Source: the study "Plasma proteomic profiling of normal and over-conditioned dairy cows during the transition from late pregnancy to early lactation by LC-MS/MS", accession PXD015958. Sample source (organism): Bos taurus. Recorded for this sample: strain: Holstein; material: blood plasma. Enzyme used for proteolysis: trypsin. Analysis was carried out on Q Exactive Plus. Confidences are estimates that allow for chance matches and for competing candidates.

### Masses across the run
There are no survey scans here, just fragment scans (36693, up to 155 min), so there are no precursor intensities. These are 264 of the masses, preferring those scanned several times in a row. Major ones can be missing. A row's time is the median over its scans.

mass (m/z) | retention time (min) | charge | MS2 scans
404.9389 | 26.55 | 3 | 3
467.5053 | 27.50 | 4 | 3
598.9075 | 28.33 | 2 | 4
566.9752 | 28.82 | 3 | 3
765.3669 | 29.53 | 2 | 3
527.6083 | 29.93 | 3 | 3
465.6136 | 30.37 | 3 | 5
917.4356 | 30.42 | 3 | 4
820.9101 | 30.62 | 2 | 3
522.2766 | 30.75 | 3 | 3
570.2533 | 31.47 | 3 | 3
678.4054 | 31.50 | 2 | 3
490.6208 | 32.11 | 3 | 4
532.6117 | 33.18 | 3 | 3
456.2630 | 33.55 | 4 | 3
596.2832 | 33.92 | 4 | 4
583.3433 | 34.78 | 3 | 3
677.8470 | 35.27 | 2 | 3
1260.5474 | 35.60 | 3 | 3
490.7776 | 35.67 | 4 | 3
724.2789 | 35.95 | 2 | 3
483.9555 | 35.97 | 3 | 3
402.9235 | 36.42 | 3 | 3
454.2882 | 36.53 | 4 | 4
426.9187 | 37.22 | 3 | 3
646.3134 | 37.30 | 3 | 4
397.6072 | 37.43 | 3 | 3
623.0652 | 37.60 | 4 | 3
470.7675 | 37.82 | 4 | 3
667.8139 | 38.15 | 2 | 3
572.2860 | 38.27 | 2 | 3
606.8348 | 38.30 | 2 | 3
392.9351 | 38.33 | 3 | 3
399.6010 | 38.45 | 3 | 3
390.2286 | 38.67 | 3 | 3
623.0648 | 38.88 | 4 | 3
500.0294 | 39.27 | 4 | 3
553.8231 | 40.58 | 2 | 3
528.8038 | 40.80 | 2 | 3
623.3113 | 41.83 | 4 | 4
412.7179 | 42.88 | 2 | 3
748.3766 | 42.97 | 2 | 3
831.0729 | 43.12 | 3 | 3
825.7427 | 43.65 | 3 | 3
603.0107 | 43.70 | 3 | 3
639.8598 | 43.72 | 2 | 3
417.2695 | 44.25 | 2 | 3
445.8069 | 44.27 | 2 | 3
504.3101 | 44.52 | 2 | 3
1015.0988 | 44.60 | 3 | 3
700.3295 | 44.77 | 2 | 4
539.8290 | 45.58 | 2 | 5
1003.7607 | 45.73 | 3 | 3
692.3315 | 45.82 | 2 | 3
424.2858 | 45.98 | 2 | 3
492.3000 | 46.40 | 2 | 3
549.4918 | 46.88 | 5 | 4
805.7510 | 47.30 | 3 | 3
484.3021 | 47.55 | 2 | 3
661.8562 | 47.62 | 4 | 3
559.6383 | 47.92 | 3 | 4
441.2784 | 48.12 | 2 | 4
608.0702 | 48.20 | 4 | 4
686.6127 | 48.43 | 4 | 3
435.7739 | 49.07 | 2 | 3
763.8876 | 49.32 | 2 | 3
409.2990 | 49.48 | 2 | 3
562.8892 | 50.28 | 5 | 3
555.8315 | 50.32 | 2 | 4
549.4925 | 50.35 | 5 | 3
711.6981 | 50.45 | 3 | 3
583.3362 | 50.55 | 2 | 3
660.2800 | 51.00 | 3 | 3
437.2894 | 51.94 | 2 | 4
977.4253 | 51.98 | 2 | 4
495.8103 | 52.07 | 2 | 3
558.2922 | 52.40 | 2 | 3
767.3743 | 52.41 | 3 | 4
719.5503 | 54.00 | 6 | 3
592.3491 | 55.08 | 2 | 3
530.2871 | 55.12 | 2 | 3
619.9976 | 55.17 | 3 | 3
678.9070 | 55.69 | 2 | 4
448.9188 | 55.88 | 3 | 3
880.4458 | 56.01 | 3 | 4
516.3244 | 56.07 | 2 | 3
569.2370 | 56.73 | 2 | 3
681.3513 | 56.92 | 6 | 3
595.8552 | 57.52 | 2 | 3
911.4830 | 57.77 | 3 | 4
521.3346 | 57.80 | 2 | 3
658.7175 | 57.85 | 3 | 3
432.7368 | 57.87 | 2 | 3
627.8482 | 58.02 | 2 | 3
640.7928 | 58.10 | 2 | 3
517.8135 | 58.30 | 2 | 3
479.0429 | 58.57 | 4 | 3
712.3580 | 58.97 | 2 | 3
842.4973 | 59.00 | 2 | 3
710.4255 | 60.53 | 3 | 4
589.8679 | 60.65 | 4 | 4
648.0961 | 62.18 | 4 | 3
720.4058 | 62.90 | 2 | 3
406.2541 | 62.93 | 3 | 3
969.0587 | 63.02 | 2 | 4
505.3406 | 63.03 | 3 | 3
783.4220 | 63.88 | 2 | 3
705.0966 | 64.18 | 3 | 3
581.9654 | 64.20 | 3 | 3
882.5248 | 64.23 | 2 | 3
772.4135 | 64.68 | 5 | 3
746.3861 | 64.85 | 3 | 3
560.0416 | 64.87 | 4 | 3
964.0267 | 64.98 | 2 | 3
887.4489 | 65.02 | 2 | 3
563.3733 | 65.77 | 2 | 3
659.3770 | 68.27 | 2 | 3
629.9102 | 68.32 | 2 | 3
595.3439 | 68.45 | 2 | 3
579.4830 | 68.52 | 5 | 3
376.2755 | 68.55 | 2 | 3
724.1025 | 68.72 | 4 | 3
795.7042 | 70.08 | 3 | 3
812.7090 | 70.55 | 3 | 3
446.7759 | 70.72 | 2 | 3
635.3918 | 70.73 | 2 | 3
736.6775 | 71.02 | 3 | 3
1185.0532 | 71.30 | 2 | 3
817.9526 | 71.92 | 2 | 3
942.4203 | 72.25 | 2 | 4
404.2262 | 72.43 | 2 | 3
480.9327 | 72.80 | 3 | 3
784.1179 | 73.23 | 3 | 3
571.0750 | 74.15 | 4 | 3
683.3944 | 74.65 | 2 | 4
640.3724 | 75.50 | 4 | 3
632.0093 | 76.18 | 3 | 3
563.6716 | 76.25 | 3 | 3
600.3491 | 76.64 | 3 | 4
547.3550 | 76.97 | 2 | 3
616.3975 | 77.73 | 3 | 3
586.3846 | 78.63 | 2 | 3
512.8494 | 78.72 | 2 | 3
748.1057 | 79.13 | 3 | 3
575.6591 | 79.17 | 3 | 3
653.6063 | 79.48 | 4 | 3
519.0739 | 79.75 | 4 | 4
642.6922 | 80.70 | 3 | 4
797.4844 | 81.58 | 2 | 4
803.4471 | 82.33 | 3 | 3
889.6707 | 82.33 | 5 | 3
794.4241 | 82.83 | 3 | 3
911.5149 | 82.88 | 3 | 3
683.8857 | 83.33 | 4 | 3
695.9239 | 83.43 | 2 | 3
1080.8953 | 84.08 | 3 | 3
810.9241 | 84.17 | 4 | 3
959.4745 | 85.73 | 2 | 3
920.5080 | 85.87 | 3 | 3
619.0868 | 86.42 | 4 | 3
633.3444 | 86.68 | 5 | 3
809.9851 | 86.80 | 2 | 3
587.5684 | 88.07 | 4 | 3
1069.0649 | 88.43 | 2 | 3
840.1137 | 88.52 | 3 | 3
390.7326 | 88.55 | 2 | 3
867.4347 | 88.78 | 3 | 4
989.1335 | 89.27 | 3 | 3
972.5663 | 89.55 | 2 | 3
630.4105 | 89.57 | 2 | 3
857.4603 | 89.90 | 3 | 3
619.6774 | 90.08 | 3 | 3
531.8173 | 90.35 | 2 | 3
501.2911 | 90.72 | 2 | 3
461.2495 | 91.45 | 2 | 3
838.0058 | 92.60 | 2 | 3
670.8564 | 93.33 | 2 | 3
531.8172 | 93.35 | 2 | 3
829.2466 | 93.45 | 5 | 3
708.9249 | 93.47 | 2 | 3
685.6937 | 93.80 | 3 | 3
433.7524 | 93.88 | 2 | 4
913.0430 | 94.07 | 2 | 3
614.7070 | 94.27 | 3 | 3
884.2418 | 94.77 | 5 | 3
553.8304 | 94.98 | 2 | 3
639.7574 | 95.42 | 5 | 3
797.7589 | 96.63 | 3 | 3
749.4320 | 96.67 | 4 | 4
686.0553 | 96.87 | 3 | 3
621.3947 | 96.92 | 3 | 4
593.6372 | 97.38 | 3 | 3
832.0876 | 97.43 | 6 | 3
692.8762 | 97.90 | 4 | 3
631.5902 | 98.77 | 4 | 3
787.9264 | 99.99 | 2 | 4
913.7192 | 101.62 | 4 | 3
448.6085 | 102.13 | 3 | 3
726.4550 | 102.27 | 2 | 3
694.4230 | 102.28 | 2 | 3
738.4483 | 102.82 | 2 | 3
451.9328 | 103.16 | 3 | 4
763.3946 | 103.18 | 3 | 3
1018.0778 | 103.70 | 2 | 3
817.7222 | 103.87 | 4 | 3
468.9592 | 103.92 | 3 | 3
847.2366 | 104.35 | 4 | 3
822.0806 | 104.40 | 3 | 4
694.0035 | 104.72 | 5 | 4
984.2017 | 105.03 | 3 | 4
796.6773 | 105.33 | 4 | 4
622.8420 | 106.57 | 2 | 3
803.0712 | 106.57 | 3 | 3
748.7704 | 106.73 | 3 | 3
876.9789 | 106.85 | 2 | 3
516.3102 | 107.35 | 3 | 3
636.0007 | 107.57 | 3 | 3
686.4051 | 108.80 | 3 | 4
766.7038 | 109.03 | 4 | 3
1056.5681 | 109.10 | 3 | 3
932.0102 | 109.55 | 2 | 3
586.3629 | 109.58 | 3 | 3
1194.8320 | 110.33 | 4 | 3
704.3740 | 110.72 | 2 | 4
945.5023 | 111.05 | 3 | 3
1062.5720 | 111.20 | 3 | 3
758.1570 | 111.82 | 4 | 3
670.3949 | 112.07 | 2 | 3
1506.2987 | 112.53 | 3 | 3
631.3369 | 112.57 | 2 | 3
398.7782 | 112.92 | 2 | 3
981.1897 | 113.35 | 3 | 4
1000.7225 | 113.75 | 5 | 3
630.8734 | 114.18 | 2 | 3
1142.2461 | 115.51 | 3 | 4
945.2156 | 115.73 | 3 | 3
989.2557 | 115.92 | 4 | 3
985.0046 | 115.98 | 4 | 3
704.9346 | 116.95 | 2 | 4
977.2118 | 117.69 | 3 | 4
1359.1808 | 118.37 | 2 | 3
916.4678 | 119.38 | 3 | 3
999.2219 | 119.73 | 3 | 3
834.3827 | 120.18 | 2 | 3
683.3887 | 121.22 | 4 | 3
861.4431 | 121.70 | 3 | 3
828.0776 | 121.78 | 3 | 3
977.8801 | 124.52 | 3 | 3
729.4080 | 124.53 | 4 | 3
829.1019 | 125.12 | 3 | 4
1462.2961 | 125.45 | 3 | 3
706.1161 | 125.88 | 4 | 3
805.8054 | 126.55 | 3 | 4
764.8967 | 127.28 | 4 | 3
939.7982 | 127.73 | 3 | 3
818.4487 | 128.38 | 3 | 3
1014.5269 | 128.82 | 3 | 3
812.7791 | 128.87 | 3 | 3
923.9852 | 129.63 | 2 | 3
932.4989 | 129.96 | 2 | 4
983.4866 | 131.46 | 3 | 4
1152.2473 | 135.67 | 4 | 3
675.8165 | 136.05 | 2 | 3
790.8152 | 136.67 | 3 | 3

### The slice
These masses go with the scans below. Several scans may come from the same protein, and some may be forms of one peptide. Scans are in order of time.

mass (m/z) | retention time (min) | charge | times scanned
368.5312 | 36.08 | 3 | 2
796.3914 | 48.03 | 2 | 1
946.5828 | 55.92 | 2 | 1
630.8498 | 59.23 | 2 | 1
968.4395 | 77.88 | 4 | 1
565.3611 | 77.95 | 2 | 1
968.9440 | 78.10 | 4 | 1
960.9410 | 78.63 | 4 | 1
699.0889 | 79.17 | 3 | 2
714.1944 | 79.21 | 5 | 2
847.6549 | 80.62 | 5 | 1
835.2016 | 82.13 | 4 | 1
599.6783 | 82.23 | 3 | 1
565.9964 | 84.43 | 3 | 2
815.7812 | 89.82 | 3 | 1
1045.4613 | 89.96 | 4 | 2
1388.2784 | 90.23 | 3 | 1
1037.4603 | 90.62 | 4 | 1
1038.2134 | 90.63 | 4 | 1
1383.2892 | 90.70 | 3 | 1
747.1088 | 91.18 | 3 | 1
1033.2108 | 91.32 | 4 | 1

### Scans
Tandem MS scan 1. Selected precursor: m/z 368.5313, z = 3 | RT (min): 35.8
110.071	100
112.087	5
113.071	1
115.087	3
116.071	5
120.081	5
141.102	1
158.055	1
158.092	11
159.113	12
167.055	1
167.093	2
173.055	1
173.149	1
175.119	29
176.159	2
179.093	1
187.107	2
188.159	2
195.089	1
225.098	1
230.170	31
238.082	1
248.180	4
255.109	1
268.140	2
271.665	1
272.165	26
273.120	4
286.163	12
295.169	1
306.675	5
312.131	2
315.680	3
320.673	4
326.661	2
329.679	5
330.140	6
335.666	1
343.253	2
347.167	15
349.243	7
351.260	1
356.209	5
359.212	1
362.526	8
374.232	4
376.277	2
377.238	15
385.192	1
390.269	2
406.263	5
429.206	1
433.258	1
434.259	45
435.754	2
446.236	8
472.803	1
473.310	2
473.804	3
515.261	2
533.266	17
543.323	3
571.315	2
What it could be:
1. (+229.16)-FGHSVGDR (confident)
Protein: Inter-alpha-trypsin inhibitor heavy chain H4 (ITIH4, Q3T052)
Matched peaks: imm(H) = 110.071, imm(R-NH3) = 112.087, imm(F) = 120.081, y1-NH3 = 158.092, internal SV-CO = 159.113, internal GH-CO = 167.093, internal GD = 173.055, y1 = 175.119, internal SV = 187.107, internal GH = 195.089, internal HS = 225.098, cleaved tag = 230.170, y2-NH3 = 273.120, b3(2+) = 286.163, b4-H2O(2+) = 320.673, y6-H2O(2+) = 326.661, b4(2+) = 329.679, y3-NH3 = 330.140, y6(2+) = 335.666, y3 = 347.167, a1 = 349.243, prec-H2O(3+) = 362.526, b1 = 377.238, a2 = 406.263, y4-NH3 = 429.206, b2 = 434.259, y4 = 446.236, y5-H2O = 515.261, y5 = 533.266, a3 = 543.323, b3 = 571.315

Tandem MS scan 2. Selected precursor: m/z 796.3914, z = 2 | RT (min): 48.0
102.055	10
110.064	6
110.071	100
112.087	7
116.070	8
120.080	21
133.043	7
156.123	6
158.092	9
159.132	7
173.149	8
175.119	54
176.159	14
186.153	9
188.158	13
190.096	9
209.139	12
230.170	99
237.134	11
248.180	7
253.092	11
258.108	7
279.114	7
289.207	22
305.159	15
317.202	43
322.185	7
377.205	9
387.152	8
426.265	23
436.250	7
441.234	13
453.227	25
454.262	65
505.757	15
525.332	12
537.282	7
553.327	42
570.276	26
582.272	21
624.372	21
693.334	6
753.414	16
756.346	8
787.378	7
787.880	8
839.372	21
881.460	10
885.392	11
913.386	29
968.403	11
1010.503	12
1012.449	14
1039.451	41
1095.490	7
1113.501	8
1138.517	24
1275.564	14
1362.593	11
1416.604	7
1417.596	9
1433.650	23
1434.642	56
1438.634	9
What it could be:
1. (+229.16)-SHVAEQEEMFR (confident)
Protein: Inter-alpha-trypsin inhibitor heavy chain H4 (ITIH4, Q3T052)
Matched peaks: imm(E) = 102.055, imm(H) = 110.071, imm(R-NH3) = 112.087, imm(F) = 120.080, y1-NH3 = 158.092, y1 = 175.119, internal HV-CO = 209.139, cleaved tag = 230.170, internal HV = 237.134, internal EQ = 258.108, internal MF = 279.114, a1 = 289.207, y2-NH3 = 305.159, b1 = 317.202, y2 = 322.185, b5(2+) = 377.205, internal EQE = 387.152, a2 = 426.265, b2-H2O = 436.250, b6(2+) = 441.234, y3 = 453.227, b2 = 454.262, b7(2+) = 505.757, a3 = 525.332, b3 = 553.327, b8(2+) = 570.276, y4 = 582.272, b4 = 624.372, b5 = 753.414, prec-H2O(2+) = 787.378, prec-NH3(2+) = 787.880, y6 = 839.372, b6 = 881.460, y7 = 968.403, b7 = 1010.503, y8 = 1039.451, y9 = 1138.517, y10 = 1275.564

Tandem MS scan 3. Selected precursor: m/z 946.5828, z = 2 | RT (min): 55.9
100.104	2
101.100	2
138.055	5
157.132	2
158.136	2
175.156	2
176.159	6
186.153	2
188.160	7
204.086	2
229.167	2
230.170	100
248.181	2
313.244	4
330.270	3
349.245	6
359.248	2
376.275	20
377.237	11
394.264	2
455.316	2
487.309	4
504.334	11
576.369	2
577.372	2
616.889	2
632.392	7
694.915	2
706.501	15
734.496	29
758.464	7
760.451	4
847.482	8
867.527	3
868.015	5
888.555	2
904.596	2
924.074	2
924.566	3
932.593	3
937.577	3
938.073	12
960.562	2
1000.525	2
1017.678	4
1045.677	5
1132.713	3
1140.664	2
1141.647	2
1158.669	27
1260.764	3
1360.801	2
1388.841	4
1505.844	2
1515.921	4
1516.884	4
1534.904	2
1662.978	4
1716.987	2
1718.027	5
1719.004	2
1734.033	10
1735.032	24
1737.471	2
What it could be:
1. (+229.16)-FK(+229.16)PTLSQQQK(+229.16) (confident)
Protein: Inter-alpha-trypsin inhibitor heavy chain H4 (ITIH4, Q3T052)
Matched peaks: cleaved tag = 230.170, a1 = 349.245, y1-NH3 = 359.248, y1 = 376.275, b1 = 377.237, internal K(+229.16)P = 455.316, y2-NH3 = 487.309, y2 = 504.334, y3 = 632.392, b8(2+) = 694.915, a2 = 706.501, b2 = 734.496, y9(2+) = 758.464, y4 = 760.451, y5 = 847.482, a4 = 904.596, b4 = 932.593, prec-H2O(2+) = 937.577, prec-NH3(2+) = 938.073, y6 = 960.562, a5 = 1017.678, b5 = 1045.677, b6 = 1132.713, y8-H2O = 1140.664, y8-NH3 = 1141.647, y8 = 1158.669, b7 = 1260.764, y9 = 1515.921, b9 = 1516.884

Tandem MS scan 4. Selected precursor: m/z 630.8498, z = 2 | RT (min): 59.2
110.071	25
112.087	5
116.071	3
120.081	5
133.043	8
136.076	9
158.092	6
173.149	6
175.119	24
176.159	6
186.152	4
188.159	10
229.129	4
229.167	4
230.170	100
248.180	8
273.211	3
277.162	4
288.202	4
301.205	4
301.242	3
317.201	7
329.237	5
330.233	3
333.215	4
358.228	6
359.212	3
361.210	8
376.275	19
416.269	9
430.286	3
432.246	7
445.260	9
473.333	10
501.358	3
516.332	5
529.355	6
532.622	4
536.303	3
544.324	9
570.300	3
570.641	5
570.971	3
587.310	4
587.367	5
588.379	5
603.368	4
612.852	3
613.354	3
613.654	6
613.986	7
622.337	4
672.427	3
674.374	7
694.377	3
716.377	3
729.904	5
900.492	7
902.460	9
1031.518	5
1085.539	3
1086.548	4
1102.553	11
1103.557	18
What it could be:
1. (+229.16)-MALENGGLAR (confident)
Protein: Inter-alpha-trypsin inhibitor heavy chain H4 (ITIH4, Q3T052)
Matched peaks: imm(R-NH3) = 112.087, y1-NH3 = 158.092, y1 = 175.119, y2-NH3 = 229.129, cleaved tag = 230.170, a1 = 333.215, b1 = 361.210, b2 = 432.246, y6-NH3 = 570.300, prec-NH3(2+) = 622.337, b4 = 674.374, y7 = 716.377, y9 = 900.492, b7 = 902.460

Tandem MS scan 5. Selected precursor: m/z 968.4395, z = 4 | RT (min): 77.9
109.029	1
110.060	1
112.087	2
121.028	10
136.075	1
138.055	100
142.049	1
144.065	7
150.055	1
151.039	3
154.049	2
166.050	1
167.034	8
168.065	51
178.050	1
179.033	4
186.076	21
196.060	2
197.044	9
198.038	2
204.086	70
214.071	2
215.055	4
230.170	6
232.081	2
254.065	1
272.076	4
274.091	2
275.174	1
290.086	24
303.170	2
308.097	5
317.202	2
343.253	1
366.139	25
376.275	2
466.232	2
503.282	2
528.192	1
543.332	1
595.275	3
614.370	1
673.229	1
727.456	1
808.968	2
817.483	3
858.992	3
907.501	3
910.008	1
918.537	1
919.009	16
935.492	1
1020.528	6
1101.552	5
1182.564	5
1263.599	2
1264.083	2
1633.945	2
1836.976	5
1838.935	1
What it could be:
1. (+229.16)-LAEALTTSQN(+2236.76)K(+229.16) (probable)
Protein: Inter-alpha-trypsin inhibitor heavy chain H4 (ITIH4, Q3T052)
Matched peaks: HexNAc fragment oxonium = 138.055, HexNAc fragment oxonium = 144.065, HexNAc-2H2O oxonium = 168.065, HexNAc-H2O oxonium = 186.076, HexNAc oxonium = 204.086, cleaved tag = 230.170, NeuGc-H2O oxonium = 290.086, NeuGc oxonium = 308.097, b1 = 343.253, HexHexNAc oxonium = 366.139, y1 = 376.275, Hex2HexNAc oxonium = 528.192, b3 = 543.332, b4 = 614.370, b5 = 727.456, Y0(2+) = 817.483, y6 = 907.501, Y1(2+) = 919.009, Y0 = 1633.945

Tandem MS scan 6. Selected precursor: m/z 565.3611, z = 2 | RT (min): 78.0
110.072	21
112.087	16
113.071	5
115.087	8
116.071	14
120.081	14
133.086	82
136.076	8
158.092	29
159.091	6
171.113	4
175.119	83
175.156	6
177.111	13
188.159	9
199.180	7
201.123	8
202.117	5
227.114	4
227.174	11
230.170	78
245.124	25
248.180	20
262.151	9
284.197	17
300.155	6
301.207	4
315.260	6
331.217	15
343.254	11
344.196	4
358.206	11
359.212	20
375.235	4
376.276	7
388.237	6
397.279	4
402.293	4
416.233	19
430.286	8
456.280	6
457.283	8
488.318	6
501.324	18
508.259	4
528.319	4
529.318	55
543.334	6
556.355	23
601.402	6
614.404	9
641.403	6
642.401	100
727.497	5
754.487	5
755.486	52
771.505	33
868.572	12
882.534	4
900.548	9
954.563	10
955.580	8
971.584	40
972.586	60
What it could be:
1. (+229.16)-EGLLLLSR (confident)
Protein: Inter-alpha-trypsin inhibitor heavy chain H4 (ITIH4, Q3T052)
Matched peaks: imm(R-NH3) = 112.087, y1-NH3 = 158.092, internal GL = 171.113, y1 = 175.119, internal LL-CO = 199.180, internal LS = 201.123, internal LL = 227.174, cleaved tag = 230.170, y2-NH3 = 245.124, y2 = 262.151, internal GLL = 284.197, y5(2+) = 301.207, a1 = 331.217, y3-NH3 = 358.206, b1 = 359.212, y3 = 375.235, a2 = 388.237, internal GLLL = 397.279, b2 = 416.233, y4 = 488.318, a3 = 501.324, b3 = 529.318, prec-H2O(2+) = 556.355, y5 = 601.402, a4 = 614.404, b4 = 642.401, y7-NH3 = 754.487, b5 = 755.486, y7 = 771.505, b6 = 868.572

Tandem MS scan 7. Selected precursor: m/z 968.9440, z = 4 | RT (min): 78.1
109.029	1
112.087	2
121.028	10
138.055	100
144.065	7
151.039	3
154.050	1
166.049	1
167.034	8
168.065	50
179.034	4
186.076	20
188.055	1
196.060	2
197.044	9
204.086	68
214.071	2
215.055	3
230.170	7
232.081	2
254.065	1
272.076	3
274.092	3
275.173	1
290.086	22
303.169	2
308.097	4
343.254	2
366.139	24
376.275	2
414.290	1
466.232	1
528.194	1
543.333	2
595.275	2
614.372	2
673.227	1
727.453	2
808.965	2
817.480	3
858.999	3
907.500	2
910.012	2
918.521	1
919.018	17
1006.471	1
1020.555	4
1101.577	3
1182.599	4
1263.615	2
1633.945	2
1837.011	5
What it could be:
1. (+229.16)-LAEALTTSQNK(+229.16) plus an N-glycan near 2239 Da; its composition is open (probable)
Protein: Inter-alpha-trypsin inhibitor heavy chain H4 (ITIH4, Q3T052)
Matched peaks: HexNAc fragment oxonium = 138.055, HexNAc fragment oxonium = 144.065, HexNAc-2H2O oxonium = 168.065, HexNAc-H2O oxonium = 186.076, HexNAc oxonium = 204.086, cleaved tag = 230.170, b1 = 343.254, HexHexNAc oxonium = 366.139, y1 = 376.275, b2 = 414.290, Hex2HexNAc oxonium = 528.194, b3 = 543.333, b4 = 614.372, b5 = 727.453, Y0(2+) = 817.480, y6 = 907.500, Y1(2+) = 919.018, Y2(2+) = 1020.555, Y3(2+) = 1101.577, Y4(2+) = 1182.599, Y0 = 1633.945, Y1 = 1837.011

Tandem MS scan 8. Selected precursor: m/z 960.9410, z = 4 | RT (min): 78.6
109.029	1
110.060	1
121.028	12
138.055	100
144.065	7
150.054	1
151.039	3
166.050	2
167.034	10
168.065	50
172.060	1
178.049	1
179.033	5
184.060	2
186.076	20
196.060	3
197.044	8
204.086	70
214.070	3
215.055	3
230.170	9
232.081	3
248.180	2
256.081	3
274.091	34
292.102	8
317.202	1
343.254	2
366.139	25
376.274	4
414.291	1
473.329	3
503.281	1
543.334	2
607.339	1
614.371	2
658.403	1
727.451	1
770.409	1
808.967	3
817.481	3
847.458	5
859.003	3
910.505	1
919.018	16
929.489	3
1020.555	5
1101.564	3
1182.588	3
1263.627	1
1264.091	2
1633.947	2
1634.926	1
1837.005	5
What it could be:
1. (+229.16)-LAEALTTSQN(+2204.77)K(+229.16) with an M+2 precursor (probable)
Protein: Inter-alpha-trypsin inhibitor heavy chain H4 (ITIH4, Q3T052)
Matched peaks: HexNAc fragment oxonium = 138.055, HexNAc fragment oxonium = 144.065, HexNAc-2H2O oxonium = 168.065, HexNAc-H2O oxonium = 186.076, HexNAc oxonium = 204.086, cleaved tag = 230.170, NeuAc-H2O oxonium = 274.091, NeuAc oxonium = 292.102, b1 = 343.254, HexHexNAc oxonium = 366.139, y1 = 376.274, b2 = 414.291, b3 = 543.334, b4 = 614.371, b5 = 727.451, Y0(2+) = 817.481, Y1(2+) = 919.018, Y2(2+) = 1020.555, Y5(2+) = 1263.627, Y0 = 1633.947

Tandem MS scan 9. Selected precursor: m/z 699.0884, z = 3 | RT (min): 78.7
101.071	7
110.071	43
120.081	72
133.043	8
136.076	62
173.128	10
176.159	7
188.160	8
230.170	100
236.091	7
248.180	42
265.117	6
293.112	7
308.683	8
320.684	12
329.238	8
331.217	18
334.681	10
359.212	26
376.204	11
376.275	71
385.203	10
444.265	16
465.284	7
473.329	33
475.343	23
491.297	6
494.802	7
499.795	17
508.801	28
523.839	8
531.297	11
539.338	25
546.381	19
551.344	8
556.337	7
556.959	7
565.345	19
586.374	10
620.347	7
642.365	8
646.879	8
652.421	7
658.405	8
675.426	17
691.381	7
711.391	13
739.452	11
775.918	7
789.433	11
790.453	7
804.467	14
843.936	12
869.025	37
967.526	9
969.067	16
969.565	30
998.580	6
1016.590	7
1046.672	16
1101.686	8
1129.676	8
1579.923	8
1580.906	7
What it could be:
1. (+229.16)-LAEALTTSQ(+0.98)NK(+229.16)TK(+229.16) with an M+2 precursor (unlikely)
2. (+229.16)-LAEALTTSQN(+0.98)K(+229.16)TK(+229.16) with an M+2 precursor (unlikely)
Protein: Inter-alpha-trypsin inhibitor heavy chain H4 (ITIH4, Q3T052), if the peptide is right
Matched peaks (first sequence): cleaved tag = 230.170, y1 = 376.275, y5(2+) = 539.338, b8-H2O = 998.580, b8 = 1016.590

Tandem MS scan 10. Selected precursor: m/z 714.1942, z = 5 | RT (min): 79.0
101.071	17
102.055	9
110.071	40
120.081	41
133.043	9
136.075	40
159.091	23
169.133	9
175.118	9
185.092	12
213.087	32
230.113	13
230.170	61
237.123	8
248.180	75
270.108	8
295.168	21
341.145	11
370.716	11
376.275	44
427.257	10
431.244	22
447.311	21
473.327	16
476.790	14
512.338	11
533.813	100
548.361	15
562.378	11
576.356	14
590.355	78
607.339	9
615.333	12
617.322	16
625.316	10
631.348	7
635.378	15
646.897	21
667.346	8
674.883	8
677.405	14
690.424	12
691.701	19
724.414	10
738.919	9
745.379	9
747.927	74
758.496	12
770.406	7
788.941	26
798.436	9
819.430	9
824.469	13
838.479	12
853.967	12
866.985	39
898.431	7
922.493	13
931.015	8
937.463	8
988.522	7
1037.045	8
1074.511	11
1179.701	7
What it could be:
1. (+229.16)-RPQELVNLLSDPDQGVEVTGHFETAK(+229.16)AR with an M+2 precursor (probable)
Protein: Inter-alpha-trypsin inhibitor heavy chain H4 (ITIH4, Q3T052)
Matched peaks: imm(Q) = 101.071, imm(E) = 102.055, imm(H) = 110.071, imm(F) = 120.081, y1 = 175.118, cleaved tag = 230.170, internal PDQ = 341.145, b4(2+) = 370.716, b5(2+) = 427.257, b6(2+) = 476.790, b7(2+) = 533.813, b8(2+) = 590.355, y26(5+) = 617.322, b9(2+) = 646.897, b11-H2O(2+) = 738.919, b11(2+) = 747.927, b13(2+) = 853.967, b8 = 1179.701

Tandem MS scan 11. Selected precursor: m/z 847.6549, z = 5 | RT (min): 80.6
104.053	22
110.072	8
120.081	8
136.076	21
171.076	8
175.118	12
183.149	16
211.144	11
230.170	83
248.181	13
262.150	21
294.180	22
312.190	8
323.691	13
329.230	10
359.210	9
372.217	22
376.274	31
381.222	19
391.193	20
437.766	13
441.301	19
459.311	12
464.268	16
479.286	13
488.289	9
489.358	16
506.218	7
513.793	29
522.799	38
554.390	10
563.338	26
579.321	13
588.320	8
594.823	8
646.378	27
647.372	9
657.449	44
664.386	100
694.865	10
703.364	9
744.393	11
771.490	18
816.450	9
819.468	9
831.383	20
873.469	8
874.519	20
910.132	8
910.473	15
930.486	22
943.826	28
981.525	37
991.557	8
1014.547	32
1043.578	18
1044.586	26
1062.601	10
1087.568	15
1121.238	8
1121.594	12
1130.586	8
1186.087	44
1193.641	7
What it could be:
1. (+229.16)-SFVTPLTSMVITK(+229.16)PEGQEQSQVAEK(+229.16)PVEDESR (confident)
Protein: Inter-alpha-trypsin inhibitor heavy chain H4 (ITIH4, Q3T052)
Matched peaks: imm(M) = 104.053, imm(F) = 120.081, y1 = 175.118, internal PL-CO = 183.149, internal PL = 211.144, cleaved tag = 230.170, y2 = 262.150, internal TPL-H2O = 294.180, internal TPL = 312.190, y3 = 391.193, internal TK(+229.16)-H2O = 441.301, internal TK(+229.16) = 459.311, b2 = 464.268, y4 = 506.218, b3 = 563.338, y8(2+) = 594.823, b4-H2O = 646.378, b4 = 664.386, y10(2+) = 694.865, y11(2+) = 744.393, y7 = 831.383, b6 = 874.519, y20(3+) = 910.132, y20(3+)+i = 910.473, y21(3+) = 943.826, y22(3+) = 981.525, y23(3+) = 1014.547, b8-H2O = 1044.586, b8 = 1062.601, y19(2+) = 1186.087, b9 = 1193.641

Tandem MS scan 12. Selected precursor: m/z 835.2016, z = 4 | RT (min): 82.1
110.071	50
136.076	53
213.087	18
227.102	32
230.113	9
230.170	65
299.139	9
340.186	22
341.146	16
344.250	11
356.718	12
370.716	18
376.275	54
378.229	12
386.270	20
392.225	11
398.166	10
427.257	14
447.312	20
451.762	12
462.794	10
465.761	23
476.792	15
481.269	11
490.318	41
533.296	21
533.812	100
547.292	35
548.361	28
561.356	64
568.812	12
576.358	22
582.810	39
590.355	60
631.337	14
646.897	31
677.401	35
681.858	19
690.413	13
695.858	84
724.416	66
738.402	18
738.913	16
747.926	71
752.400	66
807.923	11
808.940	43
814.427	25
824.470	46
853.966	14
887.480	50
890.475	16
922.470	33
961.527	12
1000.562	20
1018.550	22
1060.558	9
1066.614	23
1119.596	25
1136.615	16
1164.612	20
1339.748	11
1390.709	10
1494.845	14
What it could be:
1. (+229.16)-RPQELVNLLSDPDQGVEVTGHFETAK(+229.16) (confident)
Protein: Inter-alpha-trypsin inhibitor heavy chain H4 (ITIH4, Q3T052)
Matched peaks: imm(H) = 110.071, internal DP = 213.087, cleaved tag = 230.170, y7(3+) = 340.186, internal PDQ = 341.146, b4(2+) = 370.716, y1 = 376.275, b1 = 386.270, internal PDQG = 398.166, b5(2+) = 427.257, y2 = 447.312, b6(2+) = 476.792, y6(2+) = 481.269, b7(2+) = 533.812, y3 = 548.361, b8(2+) = 590.355, b9(2+) = 646.897, y4 = 677.401, b10(2+) = 690.413, b11-H2O(2+) = 738.913, b11(2+) = 747.926, y12(2+) = 752.400, y13-NH3(2+) = 807.923, y5 = 824.470, b13(2+) = 853.966, y15(2+) = 922.470, y6 = 961.527, y7 = 1018.550, b17(2+) = 1060.558, b7 = 1066.614, y8 = 1119.596, b11 = 1494.845
Likely interfering peptide: (+229.16)-RHPYFYAPELLYYANK(+229.16) (3+), giving y2 = 490.318, y3 = 561.356, y4 = 724.416, y5 = 887.480, y6 = 1000.562, b7 = 1164.612, y9 = 1339.748, b9 = 1390.709

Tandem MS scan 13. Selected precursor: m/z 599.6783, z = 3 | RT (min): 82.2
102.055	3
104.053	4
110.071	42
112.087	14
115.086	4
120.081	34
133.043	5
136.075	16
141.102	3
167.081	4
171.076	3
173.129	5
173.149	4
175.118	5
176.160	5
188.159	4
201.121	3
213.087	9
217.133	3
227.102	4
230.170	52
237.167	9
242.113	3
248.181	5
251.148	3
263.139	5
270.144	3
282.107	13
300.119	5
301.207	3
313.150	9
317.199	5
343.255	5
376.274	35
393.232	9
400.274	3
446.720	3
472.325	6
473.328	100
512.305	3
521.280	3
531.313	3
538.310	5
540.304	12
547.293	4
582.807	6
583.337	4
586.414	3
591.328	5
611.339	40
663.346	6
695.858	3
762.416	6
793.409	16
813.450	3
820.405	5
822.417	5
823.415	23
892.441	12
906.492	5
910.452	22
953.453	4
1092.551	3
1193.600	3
What it could be:
1. (+229.16)-YFAPDSLSTIPK(+229.16) (confident)
Protein: Inter-alpha-trypsin inhibitor heavy chain H4 (ITIH4, Q3T052)
Matched peaks: imm(F) = 120.081, imm(Y) = 136.075, internal SL-CO = 173.129, internal SL = 201.121, internal PD = 213.087, cleaved tag = 230.170, y2(2+) = 237.167, internal PDS-H2O = 282.107, internal PDS = 300.119, y1 = 376.274, b1 = 393.232, y2 = 473.328, a2 = 512.305, b2 = 540.304, a3 = 583.337, y3 = 586.414, b3 = 611.339, b5 = 823.415, b6-H2O = 892.441, b6 = 910.452, b8-H2O = 1092.551, b9-H2O = 1193.600

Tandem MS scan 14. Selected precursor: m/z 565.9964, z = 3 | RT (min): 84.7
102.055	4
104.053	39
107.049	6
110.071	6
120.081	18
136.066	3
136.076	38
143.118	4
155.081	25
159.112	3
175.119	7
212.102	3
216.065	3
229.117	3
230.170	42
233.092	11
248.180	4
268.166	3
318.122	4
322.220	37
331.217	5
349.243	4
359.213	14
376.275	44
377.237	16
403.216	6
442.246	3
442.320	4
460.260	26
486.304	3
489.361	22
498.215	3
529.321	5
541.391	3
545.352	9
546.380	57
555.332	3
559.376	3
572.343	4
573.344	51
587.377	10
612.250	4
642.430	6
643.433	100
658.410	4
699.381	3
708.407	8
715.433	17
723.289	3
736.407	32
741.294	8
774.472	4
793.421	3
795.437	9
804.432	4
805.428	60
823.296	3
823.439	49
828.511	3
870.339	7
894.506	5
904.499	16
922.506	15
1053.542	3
What it could be:
1. (+229.16)-ETLYSVMPGLK(+229.16) (confident)
Protein: Inter-alpha-trypsin inhibitor heavy chain H4 (ITIH4, Q3T052)
Matched peaks: imm(E) = 102.055, imm(M) = 104.053, imm(Y) = 136.076, internal PG = 155.081, cleaved tag = 230.170, internal PGL = 268.166, y4(2+) = 322.220, a1 = 331.217, b1 = 359.213, y1 = 376.275, b2-H2O = 442.246, b2 = 460.260, y2 = 489.361, a3 = 545.352, y3 = 546.380, b3-H2O = 555.332, b3 = 573.344, y4 = 643.433, b4 = 736.407, y5 = 774.472, b5-H2O = 805.428, b5 = 823.439, a6 = 894.506, b6-H2O = 904.499, b6 = 922.506, b7 = 1053.542

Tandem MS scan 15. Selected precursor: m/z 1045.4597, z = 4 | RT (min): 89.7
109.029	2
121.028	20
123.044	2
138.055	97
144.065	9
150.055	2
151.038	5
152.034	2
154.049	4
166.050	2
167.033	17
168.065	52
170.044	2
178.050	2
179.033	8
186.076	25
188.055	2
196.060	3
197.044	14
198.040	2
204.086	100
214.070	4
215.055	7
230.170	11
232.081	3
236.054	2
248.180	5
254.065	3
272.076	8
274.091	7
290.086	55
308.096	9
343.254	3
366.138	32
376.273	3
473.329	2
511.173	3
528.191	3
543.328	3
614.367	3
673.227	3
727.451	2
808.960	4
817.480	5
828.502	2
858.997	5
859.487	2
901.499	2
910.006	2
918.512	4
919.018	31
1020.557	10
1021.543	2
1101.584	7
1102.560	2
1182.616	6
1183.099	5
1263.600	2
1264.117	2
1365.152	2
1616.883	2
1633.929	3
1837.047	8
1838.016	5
What it could be:
1. (+229.16)-LAEALTTSQN(+2543.85)K(+229.16) with an M+1 precursor (probable)
Protein: Inter-alpha-trypsin inhibitor heavy chain H4 (ITIH4, Q3T052)
Matched peaks: HexNAc fragment oxonium = 138.055, HexNAc fragment oxonium = 144.065, HexNAc-2H2O oxonium = 168.065, HexNAc-H2O oxonium = 186.076, HexNAc oxonium = 204.086, cleaved tag = 230.170, NeuGc-H2O oxonium = 290.086, NeuGc oxonium = 308.096, b1 = 343.254, HexHexNAc oxonium = 366.138, y1 = 376.273, Hex2HexNAc oxonium = 528.191, b3 = 543.328, b4 = 614.367, b5 = 727.451, Y0(2+) = 817.480, b6 = 828.502, Y1(2+) = 919.018, Y2(2+) = 1020.557, Y3(2+) = 1101.584, Y4(2+) = 1182.616, Y0 = 1633.929, Y1 = 1837.047

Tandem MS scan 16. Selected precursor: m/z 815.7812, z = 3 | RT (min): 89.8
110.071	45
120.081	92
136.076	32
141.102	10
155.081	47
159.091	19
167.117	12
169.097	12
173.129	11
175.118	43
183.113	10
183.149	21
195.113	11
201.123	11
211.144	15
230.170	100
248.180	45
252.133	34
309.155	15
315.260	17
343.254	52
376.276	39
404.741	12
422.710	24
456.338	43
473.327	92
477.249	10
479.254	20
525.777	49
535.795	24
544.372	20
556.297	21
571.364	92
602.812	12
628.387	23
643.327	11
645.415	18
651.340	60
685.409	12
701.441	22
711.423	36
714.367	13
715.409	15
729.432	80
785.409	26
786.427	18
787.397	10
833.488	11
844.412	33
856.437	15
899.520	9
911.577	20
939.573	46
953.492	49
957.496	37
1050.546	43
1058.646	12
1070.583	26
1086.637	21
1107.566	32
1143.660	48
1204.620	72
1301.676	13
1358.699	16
What it could be:
1. (+229.16)-LLN(+0.98)GTPLFGPPGPPAAASPFHR with an M+1 precursor (probable)
Protein: Inter-alpha-trypsin inhibitor heavy chain H4 (ITIH4, Q3T052)
Matched peaks: imm(H) = 110.071, imm(F) = 120.081, internal PA-CO = 141.102, internal GP = 155.081, internal PP-CO = 167.117, internal PA = 169.097, y1 = 175.118, internal PL-CO = 183.149, internal PP = 195.113, internal PL = 211.144, cleaved tag = 230.170, internal GPP = 252.133, internal GPPG = 309.155, a1 = 315.260, b1 = 343.254, b2 = 456.338, y9(2+) = 477.249, y10(2+) = 525.777, y4 = 556.297, b3 = 571.364, y12(2+) = 602.812, b4 = 628.387, y5 = 643.327, y13(2+) = 651.340, a5 = 701.441, b5-H2O = 711.423, y6 = 714.367, b5 = 729.432, y7 = 785.409, y8 = 856.437, a7 = 911.577, b7 = 939.573, y9 = 953.492, y10 = 1050.546, a8 = 1058.646, b8 = 1086.637, y11 = 1107.566, b9 = 1143.660, y12 = 1204.620, y13 = 1301.676, y14 = 1358.699

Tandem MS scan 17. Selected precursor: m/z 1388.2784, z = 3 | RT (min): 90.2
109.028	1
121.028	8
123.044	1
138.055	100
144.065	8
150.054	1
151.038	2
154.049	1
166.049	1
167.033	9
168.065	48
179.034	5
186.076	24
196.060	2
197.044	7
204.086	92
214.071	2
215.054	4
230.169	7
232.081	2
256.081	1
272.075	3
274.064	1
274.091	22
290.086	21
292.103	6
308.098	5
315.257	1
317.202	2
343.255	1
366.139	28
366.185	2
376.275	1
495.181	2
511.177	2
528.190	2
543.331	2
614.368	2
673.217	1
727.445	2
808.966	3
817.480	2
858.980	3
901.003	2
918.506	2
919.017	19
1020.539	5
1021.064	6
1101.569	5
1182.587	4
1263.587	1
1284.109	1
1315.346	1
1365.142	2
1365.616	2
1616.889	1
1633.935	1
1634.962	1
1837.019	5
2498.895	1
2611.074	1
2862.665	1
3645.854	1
What it could be:
1. (+229.16)-LAEALTTSQN(+2527.86)K(+229.16) with an M+1 precursor (probable)
Protein: Inter-alpha-trypsin inhibitor heavy chain H4 (ITIH4, Q3T052)
Matched peaks: HexNAc fragment oxonium = 138.055, HexNAc fragment oxonium = 144.065, HexNAc-2H2O oxonium = 168.065, HexNAc-H2O oxonium = 186.076, HexNAc oxonium = 204.086, cleaved tag = 230.169, NeuAc-H2O oxonium = 274.091, NeuGc-H2O oxonium = 290.086, NeuAc oxonium = 292.103, NeuGc oxonium = 308.098, a1 = 315.257, b1 = 343.255, HexHexNAc oxonium = 366.139, y1 = 376.275, Hex2HexNAc oxonium = 528.190, b3 = 543.331, b4 = 614.368, Y0(2+) = 817.480, Y1(2+) = 919.017, Y0 = 1633.935, Y1 = 1837.019

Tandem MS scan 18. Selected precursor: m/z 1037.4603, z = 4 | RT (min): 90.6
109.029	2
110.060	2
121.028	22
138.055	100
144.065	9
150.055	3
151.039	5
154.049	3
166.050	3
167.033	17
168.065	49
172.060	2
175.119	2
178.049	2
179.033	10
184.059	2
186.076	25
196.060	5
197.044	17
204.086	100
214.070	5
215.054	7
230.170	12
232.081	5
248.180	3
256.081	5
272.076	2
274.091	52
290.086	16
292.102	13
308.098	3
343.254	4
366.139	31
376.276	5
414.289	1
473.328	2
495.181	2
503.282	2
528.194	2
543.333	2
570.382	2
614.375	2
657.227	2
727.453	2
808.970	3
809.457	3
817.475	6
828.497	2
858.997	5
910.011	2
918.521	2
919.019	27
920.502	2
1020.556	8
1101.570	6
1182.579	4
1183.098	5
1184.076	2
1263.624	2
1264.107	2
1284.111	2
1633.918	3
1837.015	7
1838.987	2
What it could be:
1. (+229.16)-LAEALTTSQN(+2511.86)K(+229.16) with an M+1 precursor (probable)
Protein: Inter-alpha-trypsin inhibitor heavy chain H4 (ITIH4, Q3T052)
Matched peaks: HexNAc fragment oxonium = 138.055, HexNAc fragment oxonium = 144.065, HexNAc-2H2O oxonium = 168.065, HexNAc-H2O oxonium = 186.076, HexNAc oxonium = 204.086, cleaved tag = 230.170, NeuAc-H2O oxonium = 274.091, NeuGc-H2O oxonium = 290.086, NeuAc oxonium = 292.102, NeuGc oxonium = 308.098, b1 = 343.254, HexHexNAc oxonium = 366.139, y1 = 376.276, b2 = 414.289, Hex2HexNAc oxonium = 528.194, b3 = 543.333, b4 = 614.375, HexHexNAcNeuAc oxonium = 657.227, b5 = 727.453, Y0(2+) = 817.475, b6 = 828.497, Y1(2+) = 919.019, Y2(2+) = 1020.556, Y3(2+) = 1101.570, Y5(2+) = 1263.624, Y1 = 1837.015

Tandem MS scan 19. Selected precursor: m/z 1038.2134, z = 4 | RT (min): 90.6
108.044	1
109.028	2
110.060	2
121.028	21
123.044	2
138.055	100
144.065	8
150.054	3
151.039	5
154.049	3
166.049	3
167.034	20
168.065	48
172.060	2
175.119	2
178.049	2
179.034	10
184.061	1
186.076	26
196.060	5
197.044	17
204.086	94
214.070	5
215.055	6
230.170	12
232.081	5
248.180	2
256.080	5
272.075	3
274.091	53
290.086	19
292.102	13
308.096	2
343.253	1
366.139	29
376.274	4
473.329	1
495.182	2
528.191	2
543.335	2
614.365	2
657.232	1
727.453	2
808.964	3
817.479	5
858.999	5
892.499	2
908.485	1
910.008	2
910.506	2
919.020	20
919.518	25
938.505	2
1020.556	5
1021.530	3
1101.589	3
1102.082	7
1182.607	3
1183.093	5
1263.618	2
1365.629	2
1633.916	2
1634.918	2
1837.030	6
What it could be:
1. (+229.16)-LAEALTTSQNK(+229.16) plus an N-glycan near 2515 Da; its composition is open, taking the precursor as the M+1 isotope peak (probable)
Protein: Inter-alpha-trypsin inhibitor heavy chain H4 (ITIH4, Q3T052)
Matched peaks: HexNAc fragment oxonium = 138.055, HexNAc fragment oxonium = 144.065, HexNAc-2H2O oxonium = 168.065, HexNAc-H2O oxonium = 186.076, HexNAc oxonium = 204.086, cleaved tag = 230.170, b1 = 343.253, HexHexNAc oxonium = 366.139, y1 = 376.274, Hex2HexNAc oxonium = 528.191, b3 = 543.335, b4 = 614.365, b5 = 727.453, Y0(2+) = 817.479, Y1(2+) = 919.020, Y1(2+)+i = 919.518, Y2(2+) = 1020.556, Y3(2+) = 1101.589, Y3(2+)+i = 1102.082, Y4(2+) = 1182.607, Y1 = 1837.030

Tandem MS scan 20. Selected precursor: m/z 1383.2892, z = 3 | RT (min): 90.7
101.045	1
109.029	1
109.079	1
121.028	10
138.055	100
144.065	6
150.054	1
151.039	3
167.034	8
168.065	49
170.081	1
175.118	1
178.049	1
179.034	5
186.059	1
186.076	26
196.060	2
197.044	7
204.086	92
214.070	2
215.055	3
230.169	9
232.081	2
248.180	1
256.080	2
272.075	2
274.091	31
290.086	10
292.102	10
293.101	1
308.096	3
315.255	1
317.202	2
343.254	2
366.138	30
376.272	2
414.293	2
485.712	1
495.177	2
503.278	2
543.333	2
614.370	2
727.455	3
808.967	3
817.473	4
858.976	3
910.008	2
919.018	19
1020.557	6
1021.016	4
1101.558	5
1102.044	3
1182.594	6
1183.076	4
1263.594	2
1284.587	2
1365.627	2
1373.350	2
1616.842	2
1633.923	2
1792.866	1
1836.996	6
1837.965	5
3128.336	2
What it could be:
1. (+229.16)-LAEALTTSQNK(+229.16), glycosylated (about 2514 Da of glycan, composition uncertain) (probable)
Protein: Inter-alpha-trypsin inhibitor heavy chain H4 (ITIH4, Q3T052)
Matched peaks: HexNAc fragment oxonium = 138.055, HexNAc fragment oxonium = 144.065, HexNAc-2H2O oxonium = 168.065, HexNAc-H2O oxonium = 186.076, HexNAc oxonium = 204.086, cleaved tag = 230.169, NeuAc-H2O oxonium = 274.091, NeuAc oxonium = 292.102, a1 = 315.255, b1 = 343.254, HexHexNAc oxonium = 366.138, y1 = 376.272, b2 = 414.293, b3 = 543.333, b4 = 614.370, b5 = 727.455, Y0(2+) = 817.473, Y1(2+) = 919.018, Y2(2+) = 1020.557

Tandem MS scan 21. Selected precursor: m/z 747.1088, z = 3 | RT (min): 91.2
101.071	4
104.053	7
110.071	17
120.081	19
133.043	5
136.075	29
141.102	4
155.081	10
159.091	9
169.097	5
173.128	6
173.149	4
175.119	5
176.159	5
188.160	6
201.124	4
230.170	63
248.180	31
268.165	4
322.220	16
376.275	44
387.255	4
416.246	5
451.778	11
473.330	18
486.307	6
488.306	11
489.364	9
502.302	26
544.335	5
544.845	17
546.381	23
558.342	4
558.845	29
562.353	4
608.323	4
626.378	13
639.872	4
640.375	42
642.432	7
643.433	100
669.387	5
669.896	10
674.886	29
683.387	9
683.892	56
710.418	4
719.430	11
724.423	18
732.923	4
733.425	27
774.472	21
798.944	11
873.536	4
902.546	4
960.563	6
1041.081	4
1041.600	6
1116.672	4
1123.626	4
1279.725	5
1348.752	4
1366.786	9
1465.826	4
Relative to scan 14, the neutral mass is about 543.34 Da heavier. Recurring here: scan 14's y1, y2, y3, y4, y4(2+) and y5. Shifted by that mass: that scan's b1 to 902.546 (b3 here), b3 to 1116.672 (b5 here), b4 to 1279.725 (b6 here), b5 to 1366.786 (b7 here), b6 to 1465.826 (b8 here).
What it could be:
1. (+229.16)-WK(+229.16)ETLYSVMPGLK(+229.16) (confident)
Protein: Inter-alpha-trypsin inhibitor heavy chain H4 (ITIH4, Q3T052)
Matched peaks: imm(M) = 104.053, imm(Y) = 136.075, internal PG = 155.081, imm(W) = 159.091, cleaved tag = 230.170, internal PGL = 268.165, y4(2+) = 322.220, y1 = 376.275, b2(2+) = 387.255, b1 = 416.246, b3(2+) = 451.778, y2 = 489.364, b4(2+) = 502.302, y3 = 546.381, b5(2+) = 558.845, b6(2+) = 640.375, y4 = 643.433, y10(2+) = 669.387, b7-H2O(2+) = 674.886, b7(2+) = 683.892, b8-H2O(2+) = 724.423, b8(2+) = 733.425, y5 = 774.472, b9(2+) = 798.944, y6 = 873.536, b3 = 902.546, y7 = 960.563, b5 = 1116.672, y8 = 1123.626, b6 = 1279.725, b7-H2O = 1348.752, b7 = 1366.786, b8 = 1465.826

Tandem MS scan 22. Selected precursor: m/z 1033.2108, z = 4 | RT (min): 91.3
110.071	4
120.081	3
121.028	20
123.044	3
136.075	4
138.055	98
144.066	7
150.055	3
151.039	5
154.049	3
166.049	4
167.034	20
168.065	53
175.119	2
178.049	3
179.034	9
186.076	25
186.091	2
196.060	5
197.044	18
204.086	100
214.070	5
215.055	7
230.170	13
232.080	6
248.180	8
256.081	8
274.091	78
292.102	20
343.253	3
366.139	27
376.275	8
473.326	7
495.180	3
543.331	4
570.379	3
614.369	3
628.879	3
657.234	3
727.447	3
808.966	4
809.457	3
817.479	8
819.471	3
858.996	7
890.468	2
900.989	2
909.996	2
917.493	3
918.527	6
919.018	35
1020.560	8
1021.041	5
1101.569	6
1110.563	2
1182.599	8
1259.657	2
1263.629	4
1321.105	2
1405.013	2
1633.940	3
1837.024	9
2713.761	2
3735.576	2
What it could be:
1. (+229.16)-LAEALTTSQN(+2495.87)K(+229.16) (probable)
Protein: Inter-alpha-trypsin inhibitor heavy chain H4 (ITIH4, Q3T052)
Matched peaks: HexNAc fragment oxonium = 138.055, HexNAc fragment oxonium = 144.066, HexNAc-2H2O oxonium = 168.065, HexNAc-H2O oxonium = 186.076, HexNAc oxonium = 204.086, cleaved tag = 230.170, NeuAc-H2O oxonium = 274.091, NeuAc oxonium = 292.102, b1 = 343.253, HexHexNAc oxonium = 366.139, y1 = 376.275, b3 = 543.331, b4 = 614.369, HexHexNAcNeuAc oxonium = 657.234, b5 = 727.447, Y0(2+) = 817.479, y6-NH3 = 890.468, Y1(2+) = 919.018, Y2(2+) = 1020.560, Y3(2+) = 1101.569, Y4(2+) = 1182.599, Y5(2+) = 1263.629, Y0 = 1633.940, Y1 = 1837.024

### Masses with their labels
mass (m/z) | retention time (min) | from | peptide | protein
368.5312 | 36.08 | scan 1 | (+229.16)-FGHSVGDR | ITIH4
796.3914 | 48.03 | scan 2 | (+229.16)-SHVAEQEEMFR | ITIH4
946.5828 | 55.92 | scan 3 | (+229.16)-FK(+229.16)PTLSQQQK(+229.16) | ITIH4
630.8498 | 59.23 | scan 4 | (+229.16)-MALENGGLAR | ITIH4
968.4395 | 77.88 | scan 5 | (+229.16)-LAEALTTSQN(+2236.76)K(+229.16) | ITIH4
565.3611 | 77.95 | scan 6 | (+229.16)-EGLLLLSR | ITIH4
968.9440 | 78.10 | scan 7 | (+229.16)-LAEALTTSQNK(+229.16) carrying about 2239 Da of N-glycan of unsettled composition | ITIH4
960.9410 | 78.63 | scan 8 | (+229.16)-LAEALTTSQN(+2204.77)K(+229.16) with an M+2 precursor | ITIH4
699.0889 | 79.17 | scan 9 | (+229.16)-LAEALTTSQ(+0.98)NK(+229.16)TK(+229.16) with an M+2 precursor (only a guess) | ITIH4, if the peptide is right
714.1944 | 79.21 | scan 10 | (+229.16)-RPQELVNLLSDPDQGVEVTGHFETAK(+229.16)AR with an M+2 precursor | ITIH4
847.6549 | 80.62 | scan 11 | (+229.16)-SFVTPLTSMVITK(+229.16)PEGQEQSQVAEK(+229.16)PVEDESR | ITIH4
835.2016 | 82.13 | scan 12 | (+229.16)-RPQELVNLLSDPDQGVEVTGHFETAK(+229.16) | ITIH4
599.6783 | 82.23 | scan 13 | (+229.16)-YFAPDSLSTIPK(+229.16) | ITIH4
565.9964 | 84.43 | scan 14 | (+229.16)-ETLYSVMPGLK(+229.16) | ITIH4
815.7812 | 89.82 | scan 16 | (+229.16)-LLN(+0.98)GTPLFGPPGPPAAASPFHR with an M+1 precursor | ITIH4
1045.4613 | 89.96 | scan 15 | (+229.16)-LAEALTTSQN(+2543.85)K(+229.16) with an M+1 precursor | ITIH4
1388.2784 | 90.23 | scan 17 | (+229.16)-LAEALTTSQN(+2527.86)K(+229.16) with an M+1 precursor | ITIH4
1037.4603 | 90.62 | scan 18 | (+229.16)-LAEALTTSQN(+2511.86)K(+229.16) with an M+1 precursor | ITIH4
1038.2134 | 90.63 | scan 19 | (+229.16)-LAEALTTSQNK(+229.16) carrying about 2515 Da of N-glycan of unsettled composition, taking the precursor as the M+1 isotope peak | ITIH4
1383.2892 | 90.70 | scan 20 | (+229.16)-LAEALTTSQNK(+229.16) with an N-glycan of about 2514 Da, composition not settled | ITIH4
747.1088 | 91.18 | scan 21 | (+229.16)-WK(+229.16)ETLYSVMPGLK(+229.16) | ITIH4
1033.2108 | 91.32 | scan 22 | (+229.16)-LAEALTTSQN(+2495.87)K(+229.16) | ITIH4

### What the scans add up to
- Scans 1, 2, 3, 4, 5, 6, 7, 8, 10, 11, 12, 13, 14, 15, 16, 17, 18, 19, 20, 21 and 22: 13 peptides of Inter-alpha-trypsin inhibitor heavy chain H4 (ITIH4, Q3T052). These scans cover residues 199-209, 216-225, 263-274, 430-439, 525-535, 584-615, 626-633, 644-665, 738-765, 800-812 and 818-825 of its 916 residues. Scan 9 may belong here too.